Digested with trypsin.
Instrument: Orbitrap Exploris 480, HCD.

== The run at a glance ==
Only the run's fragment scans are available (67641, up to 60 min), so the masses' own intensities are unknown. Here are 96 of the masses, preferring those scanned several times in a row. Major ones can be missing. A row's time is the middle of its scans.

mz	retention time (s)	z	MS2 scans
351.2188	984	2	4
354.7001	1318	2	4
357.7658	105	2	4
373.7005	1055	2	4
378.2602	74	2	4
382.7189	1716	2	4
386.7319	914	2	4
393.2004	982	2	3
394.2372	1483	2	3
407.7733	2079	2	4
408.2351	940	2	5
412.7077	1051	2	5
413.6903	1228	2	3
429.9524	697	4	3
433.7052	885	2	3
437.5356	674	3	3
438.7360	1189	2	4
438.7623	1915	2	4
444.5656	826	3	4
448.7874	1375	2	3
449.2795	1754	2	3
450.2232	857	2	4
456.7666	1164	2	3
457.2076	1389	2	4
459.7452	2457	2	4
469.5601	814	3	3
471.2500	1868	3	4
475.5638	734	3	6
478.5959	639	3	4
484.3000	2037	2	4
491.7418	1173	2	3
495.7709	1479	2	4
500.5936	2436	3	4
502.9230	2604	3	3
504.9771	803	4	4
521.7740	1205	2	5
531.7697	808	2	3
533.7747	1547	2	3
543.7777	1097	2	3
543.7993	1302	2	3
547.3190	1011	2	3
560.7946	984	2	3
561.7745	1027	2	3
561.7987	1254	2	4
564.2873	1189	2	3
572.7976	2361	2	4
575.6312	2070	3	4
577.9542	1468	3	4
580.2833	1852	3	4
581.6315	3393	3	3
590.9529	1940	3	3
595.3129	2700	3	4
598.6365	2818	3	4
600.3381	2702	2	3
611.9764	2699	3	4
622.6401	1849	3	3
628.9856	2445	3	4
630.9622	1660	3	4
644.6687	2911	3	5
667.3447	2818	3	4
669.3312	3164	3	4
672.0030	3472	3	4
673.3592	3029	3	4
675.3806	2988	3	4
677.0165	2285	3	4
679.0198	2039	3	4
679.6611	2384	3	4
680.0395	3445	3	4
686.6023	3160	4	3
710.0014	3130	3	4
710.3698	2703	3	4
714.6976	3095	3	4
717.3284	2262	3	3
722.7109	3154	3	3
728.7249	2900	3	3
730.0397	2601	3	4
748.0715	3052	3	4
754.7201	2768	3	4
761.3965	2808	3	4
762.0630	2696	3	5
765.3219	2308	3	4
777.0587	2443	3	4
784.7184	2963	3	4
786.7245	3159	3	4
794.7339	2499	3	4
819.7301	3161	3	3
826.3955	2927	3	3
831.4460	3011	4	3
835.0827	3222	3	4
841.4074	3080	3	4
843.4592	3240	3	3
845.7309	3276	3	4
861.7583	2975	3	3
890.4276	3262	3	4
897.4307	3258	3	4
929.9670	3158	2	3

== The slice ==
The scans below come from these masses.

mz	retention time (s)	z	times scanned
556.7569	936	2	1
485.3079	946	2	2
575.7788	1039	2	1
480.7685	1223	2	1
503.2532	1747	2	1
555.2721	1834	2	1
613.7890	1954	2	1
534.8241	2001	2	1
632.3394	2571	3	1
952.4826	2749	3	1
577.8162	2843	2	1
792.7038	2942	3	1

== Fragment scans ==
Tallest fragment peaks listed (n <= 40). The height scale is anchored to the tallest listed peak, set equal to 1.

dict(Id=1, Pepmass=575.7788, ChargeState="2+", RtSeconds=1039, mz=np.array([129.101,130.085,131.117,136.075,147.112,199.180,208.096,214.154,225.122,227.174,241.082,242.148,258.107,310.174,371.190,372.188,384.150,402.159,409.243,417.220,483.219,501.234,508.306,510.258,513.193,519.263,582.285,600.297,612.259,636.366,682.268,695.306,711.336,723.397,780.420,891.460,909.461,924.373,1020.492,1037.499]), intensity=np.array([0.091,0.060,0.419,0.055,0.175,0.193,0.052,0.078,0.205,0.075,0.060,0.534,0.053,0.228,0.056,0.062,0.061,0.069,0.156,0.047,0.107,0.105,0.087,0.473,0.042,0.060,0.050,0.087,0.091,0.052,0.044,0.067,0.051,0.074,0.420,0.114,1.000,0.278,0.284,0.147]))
Peak annotations:
- 417.220: y3
- 695.306: y5
- 924.373: y7
- 227.174: b2
- 199.180: a2
- 136.075: immonium Y
Call: ILNDYDNQR, probability 90%

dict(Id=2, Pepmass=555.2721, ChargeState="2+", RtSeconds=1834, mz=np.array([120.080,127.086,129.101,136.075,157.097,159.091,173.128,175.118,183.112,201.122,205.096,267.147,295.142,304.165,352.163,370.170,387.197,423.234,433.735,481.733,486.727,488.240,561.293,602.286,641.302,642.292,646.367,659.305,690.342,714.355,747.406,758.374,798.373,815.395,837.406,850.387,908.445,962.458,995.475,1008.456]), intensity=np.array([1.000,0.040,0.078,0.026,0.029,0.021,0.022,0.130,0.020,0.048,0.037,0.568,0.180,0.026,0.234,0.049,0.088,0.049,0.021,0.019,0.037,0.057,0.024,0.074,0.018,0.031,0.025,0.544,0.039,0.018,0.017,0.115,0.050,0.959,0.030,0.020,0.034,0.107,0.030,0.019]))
Peak annotations:
- 175.118: y1
- 387.197: y3
- 488.240: y4
- 602.286: y5
- 659.305: y6
- 758.374: y7
- 815.395: y8
- 962.458: y9
- 481.733: y9^2
- 295.142: b2
- 352.163: b3
- 370.170: y3-NH3
- 798.373: y8-NH3
- 267.147: a2
- 129.101: internal GV-CO
- 157.097: internal GV
- 205.096: internal FG
- 304.165: internal FGV
- 120.080: immonium F
Call: FFGVGNTPDR, probability 99%

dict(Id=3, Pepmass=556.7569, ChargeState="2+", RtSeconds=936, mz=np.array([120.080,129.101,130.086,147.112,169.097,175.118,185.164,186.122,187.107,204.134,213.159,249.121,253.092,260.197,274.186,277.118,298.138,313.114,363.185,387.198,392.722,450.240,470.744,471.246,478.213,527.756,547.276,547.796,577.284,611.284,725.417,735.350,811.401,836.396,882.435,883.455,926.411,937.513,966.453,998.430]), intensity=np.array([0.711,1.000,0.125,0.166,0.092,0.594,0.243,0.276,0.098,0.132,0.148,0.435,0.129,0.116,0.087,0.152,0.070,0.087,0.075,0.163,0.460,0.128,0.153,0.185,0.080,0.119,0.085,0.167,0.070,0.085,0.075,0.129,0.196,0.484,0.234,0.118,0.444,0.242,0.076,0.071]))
Peak annotations:
- 147.112: y1
- 363.185: y3
- 478.213: y4
- 577.284: y5
- 735.350: y7
- 836.396: y8
- 277.118: b2
- 129.101: y1-H2O
- 130.086: y1-NH3
- 249.121: a2
- 120.080: immonium F
Call: FETGTVDTDK, probability 99%

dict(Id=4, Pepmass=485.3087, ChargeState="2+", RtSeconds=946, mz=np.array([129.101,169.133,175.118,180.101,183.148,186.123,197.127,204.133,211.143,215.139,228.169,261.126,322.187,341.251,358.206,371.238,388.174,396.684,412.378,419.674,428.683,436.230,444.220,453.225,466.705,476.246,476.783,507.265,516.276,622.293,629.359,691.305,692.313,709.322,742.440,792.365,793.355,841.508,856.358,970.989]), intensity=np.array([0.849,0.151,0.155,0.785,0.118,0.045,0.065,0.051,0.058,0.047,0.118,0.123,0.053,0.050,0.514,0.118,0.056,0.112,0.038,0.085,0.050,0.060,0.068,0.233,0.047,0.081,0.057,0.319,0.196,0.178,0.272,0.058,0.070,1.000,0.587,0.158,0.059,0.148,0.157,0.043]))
Peak annotations:
- 204.133: y2
- 358.206: y4
- 516.276: y6
- 629.359: y7
- 742.440: y8
- 841.508: y9
- 228.169: b2
- 341.251: b3
- 129.101: y1-H2O
- 186.123: y2-H2O
- 211.143: b2-NH3
Call: KVIISAPGGK, probability 99%

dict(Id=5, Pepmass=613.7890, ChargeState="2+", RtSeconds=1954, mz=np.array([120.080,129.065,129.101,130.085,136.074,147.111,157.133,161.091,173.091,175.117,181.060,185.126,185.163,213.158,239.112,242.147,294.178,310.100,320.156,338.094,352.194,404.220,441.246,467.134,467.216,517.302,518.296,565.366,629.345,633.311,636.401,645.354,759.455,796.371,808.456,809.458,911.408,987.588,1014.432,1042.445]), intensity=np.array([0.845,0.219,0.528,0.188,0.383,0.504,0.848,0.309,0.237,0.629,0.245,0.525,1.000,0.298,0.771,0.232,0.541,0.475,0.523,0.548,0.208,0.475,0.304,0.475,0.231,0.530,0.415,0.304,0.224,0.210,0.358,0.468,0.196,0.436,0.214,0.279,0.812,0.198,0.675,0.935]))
Peak annotations:
- 175.117: y1
- 518.296: y4
- 633.311: y5
- 796.371: y6
- 911.408: y7
- 1042.445: y8
- 185.126: b2
- 157.133: a2
- 136.074: immonium Y
Call: ALMDYDETLR, probability 99%

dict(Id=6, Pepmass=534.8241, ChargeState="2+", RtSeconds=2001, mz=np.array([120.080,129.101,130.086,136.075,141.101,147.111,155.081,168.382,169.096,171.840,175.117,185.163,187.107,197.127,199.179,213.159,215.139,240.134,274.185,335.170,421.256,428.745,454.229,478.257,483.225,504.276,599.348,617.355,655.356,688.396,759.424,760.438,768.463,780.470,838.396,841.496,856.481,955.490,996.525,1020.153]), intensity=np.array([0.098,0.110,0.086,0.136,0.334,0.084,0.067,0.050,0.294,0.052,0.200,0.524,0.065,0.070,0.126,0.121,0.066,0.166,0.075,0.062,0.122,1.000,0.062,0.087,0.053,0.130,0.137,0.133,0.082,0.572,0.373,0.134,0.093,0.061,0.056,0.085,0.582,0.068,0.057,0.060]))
Peak annotations:
- 175.117: y1
- 504.276: y4
- 617.355: y5
- 688.396: y6
- 759.424: y7
- 856.481: y8
- 428.745: y8^2
- 213.159: b2
- 599.348: y5-H2O
- 185.163: a2
- 141.101: internal PA-CO
- 169.096: internal PA
- 197.127: internal VP
- 240.134: internal PAA
Call: LVPAALEISR, probability 99%

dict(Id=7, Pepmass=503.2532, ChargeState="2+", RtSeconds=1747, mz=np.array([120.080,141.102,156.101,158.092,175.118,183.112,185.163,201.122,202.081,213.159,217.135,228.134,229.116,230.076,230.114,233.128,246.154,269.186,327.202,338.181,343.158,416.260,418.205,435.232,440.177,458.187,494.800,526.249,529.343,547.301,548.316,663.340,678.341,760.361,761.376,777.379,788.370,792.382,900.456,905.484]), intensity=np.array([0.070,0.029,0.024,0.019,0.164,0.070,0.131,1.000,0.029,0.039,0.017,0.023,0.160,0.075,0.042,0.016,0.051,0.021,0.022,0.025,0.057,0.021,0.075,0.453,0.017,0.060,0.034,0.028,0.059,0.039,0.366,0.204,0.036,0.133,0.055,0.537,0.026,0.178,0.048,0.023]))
Peak annotations:
- 175.118: y1
- 338.181: y2
- 435.232: y3
- 548.316: y4
- 663.340: y5
- 777.379: y6
- 229.116: b2
- 343.158: b3
- 458.187: b4
- 158.092: y1-NH3
- 418.205: y3-NH3
- 760.361: y6-NH3
- 440.177: b4-H2O
- 201.122: a2
- 202.081: internal ND-CO
- 228.134: internal LN
- 230.076: internal ND
Call: DLNDLPYR, probability 99%

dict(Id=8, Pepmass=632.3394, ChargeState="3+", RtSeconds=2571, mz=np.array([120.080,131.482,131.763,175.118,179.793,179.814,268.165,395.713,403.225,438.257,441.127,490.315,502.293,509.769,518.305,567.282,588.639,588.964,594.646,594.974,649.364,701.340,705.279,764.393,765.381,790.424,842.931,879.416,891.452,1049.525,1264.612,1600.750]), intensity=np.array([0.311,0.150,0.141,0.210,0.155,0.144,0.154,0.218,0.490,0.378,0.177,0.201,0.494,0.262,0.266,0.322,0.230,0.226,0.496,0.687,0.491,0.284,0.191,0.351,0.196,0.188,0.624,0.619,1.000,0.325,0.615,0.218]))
Peak annotations:
- 175.118: y1
- 403.225: y3
- 502.293: y4
- 649.364: y5
- 764.393: y6
- 879.416: y7
- 1049.525: y9
- 1264.612: y11
- 701.340: y12^2
- 842.931: y15^2
- 891.452: y16^2
- 594.646: y16^3
- 268.165: b3
- 518.305: internal PGILH
- 120.080: immonium F
Call: IPGILHSQGLDDFVVER, probability 99%

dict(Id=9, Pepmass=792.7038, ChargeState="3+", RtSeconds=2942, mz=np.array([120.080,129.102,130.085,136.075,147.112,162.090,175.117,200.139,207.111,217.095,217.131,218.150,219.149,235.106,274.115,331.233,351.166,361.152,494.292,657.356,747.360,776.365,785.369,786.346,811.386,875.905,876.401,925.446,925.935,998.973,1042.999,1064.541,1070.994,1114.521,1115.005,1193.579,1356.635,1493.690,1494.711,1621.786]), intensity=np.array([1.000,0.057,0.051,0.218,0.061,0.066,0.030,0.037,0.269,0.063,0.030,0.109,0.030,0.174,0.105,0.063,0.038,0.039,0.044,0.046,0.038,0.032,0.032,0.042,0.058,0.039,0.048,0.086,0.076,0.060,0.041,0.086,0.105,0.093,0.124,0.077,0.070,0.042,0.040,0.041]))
Peak annotations:
- 147.112: y1
- 218.150: y2
- 331.233: y3
- 494.292: y4
- 657.356: y5
- 1064.541: y8
- 1193.579: y9
- 1356.635: y10
- 1493.690: y11
- 747.360: y11^2
- 1621.786: y13
- 811.386: y13^2
- 875.905: y14^2
- 925.446: y15^2
- 998.973: y16^2
- 1070.994: y18^2
- 1114.521: y19^2
- 235.106: b2
- 1115.005: b19^2
- 129.102: y1-H2O
- 130.085: y1-NH3
- 200.139: y2-H2O
- 217.095: b2-H2O
- 274.115: b3-H2O
- 361.152: b4-H2O
- 207.111: a2
- 120.080: immonium F
- 136.075: immonium Y
- 876.401: y14^2 isotope
Call: FSGSFVEAGHYEPFYYYIAK at M+1, probability 99%

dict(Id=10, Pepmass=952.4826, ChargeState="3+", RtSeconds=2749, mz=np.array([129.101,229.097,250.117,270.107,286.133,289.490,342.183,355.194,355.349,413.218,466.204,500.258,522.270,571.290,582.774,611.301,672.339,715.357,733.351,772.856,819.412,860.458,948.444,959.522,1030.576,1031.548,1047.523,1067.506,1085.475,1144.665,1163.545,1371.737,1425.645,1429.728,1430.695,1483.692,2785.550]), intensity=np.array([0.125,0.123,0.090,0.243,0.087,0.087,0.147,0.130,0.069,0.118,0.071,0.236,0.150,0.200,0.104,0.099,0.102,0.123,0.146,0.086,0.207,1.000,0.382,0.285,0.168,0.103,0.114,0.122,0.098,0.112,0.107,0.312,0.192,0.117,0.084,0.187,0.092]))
Peak annotations:
- 522.270: y4
- 860.458: y7
- 959.522: y8
- 1030.576: y9
- 1371.737: y12
- 355.194: b3
- 1085.475: b10
- 1483.692: b14
- 948.444: b18^2
- 733.351: b14-H2O^2
- 342.183: internal LPM
- 413.218: internal PMLA
Call: KEPEEAGQDTPSTLPMLAVPQIPSYR at M+1, probability 90%

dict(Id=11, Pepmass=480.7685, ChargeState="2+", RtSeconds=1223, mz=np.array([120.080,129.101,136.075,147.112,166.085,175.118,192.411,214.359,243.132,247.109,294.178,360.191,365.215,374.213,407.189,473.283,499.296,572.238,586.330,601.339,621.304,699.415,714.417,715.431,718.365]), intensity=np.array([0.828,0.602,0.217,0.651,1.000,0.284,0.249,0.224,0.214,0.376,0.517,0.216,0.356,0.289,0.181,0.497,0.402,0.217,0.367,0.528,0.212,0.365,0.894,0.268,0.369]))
Peak annotations:
- 175.118: y1
- 374.213: y4
- 473.283: y5
- 601.339: y6
- 714.417: y7
- 247.109: b2
- 360.191: b3
Call: VM(ox)LQVAAGR, probability 99%

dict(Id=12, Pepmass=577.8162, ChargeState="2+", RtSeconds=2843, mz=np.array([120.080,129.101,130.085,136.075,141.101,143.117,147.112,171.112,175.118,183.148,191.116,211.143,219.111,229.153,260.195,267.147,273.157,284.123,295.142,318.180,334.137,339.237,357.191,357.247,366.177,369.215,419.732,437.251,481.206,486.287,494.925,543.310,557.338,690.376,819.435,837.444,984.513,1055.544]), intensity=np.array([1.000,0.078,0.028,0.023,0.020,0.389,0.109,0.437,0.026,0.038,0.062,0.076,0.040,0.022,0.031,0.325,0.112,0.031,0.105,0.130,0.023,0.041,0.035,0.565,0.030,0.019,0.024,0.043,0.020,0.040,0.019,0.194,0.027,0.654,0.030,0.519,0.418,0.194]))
Peak annotations:
- 147.112: y1
- 260.195: y2
- 357.247: y3
- 486.287: y4
- 543.310: y5
- 690.376: y6
- 837.444: y7
- 984.513: y8
- 1055.544: y9
- 171.112: b2
- 318.180: b3
- 129.101: y1-H2O
- 130.085: y1-NH3
- 339.237: y3-H2O
- 819.435: y7-H2O
- 143.117: a2
- 183.148: internal PL-CO
- 191.116: internal AF-CO
- 211.143: internal PL
- 219.111: internal AF
- 267.147: internal FF-CO
- 284.123: internal GEP
- 295.142: internal FF
- 334.137: internal FGE
- 366.177: internal AFF
- 481.206: internal FFGE
- 120.080: immonium F
Call: VAFFFGEPLK, probability 99%

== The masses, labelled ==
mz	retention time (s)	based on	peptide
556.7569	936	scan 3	FETGTVDTDK
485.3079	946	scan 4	KVIISAPGGK
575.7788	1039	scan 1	ILNDYDNQR
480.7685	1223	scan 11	VM(ox)LQVAAGR
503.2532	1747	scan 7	DLNDLPYR
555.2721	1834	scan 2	FFGVGNTPDR
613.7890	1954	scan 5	ALMDYDETLR
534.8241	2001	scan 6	LVPAALEISR
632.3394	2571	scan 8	IPGILHSQGLDDFVVER
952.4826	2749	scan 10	KEPEEAGQDTPSTLPMLAVPQIPSYR at M+1
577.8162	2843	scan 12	VAFFFGEPLK
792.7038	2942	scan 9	FSGSFVEAGHYEPFYYYIAK at M+1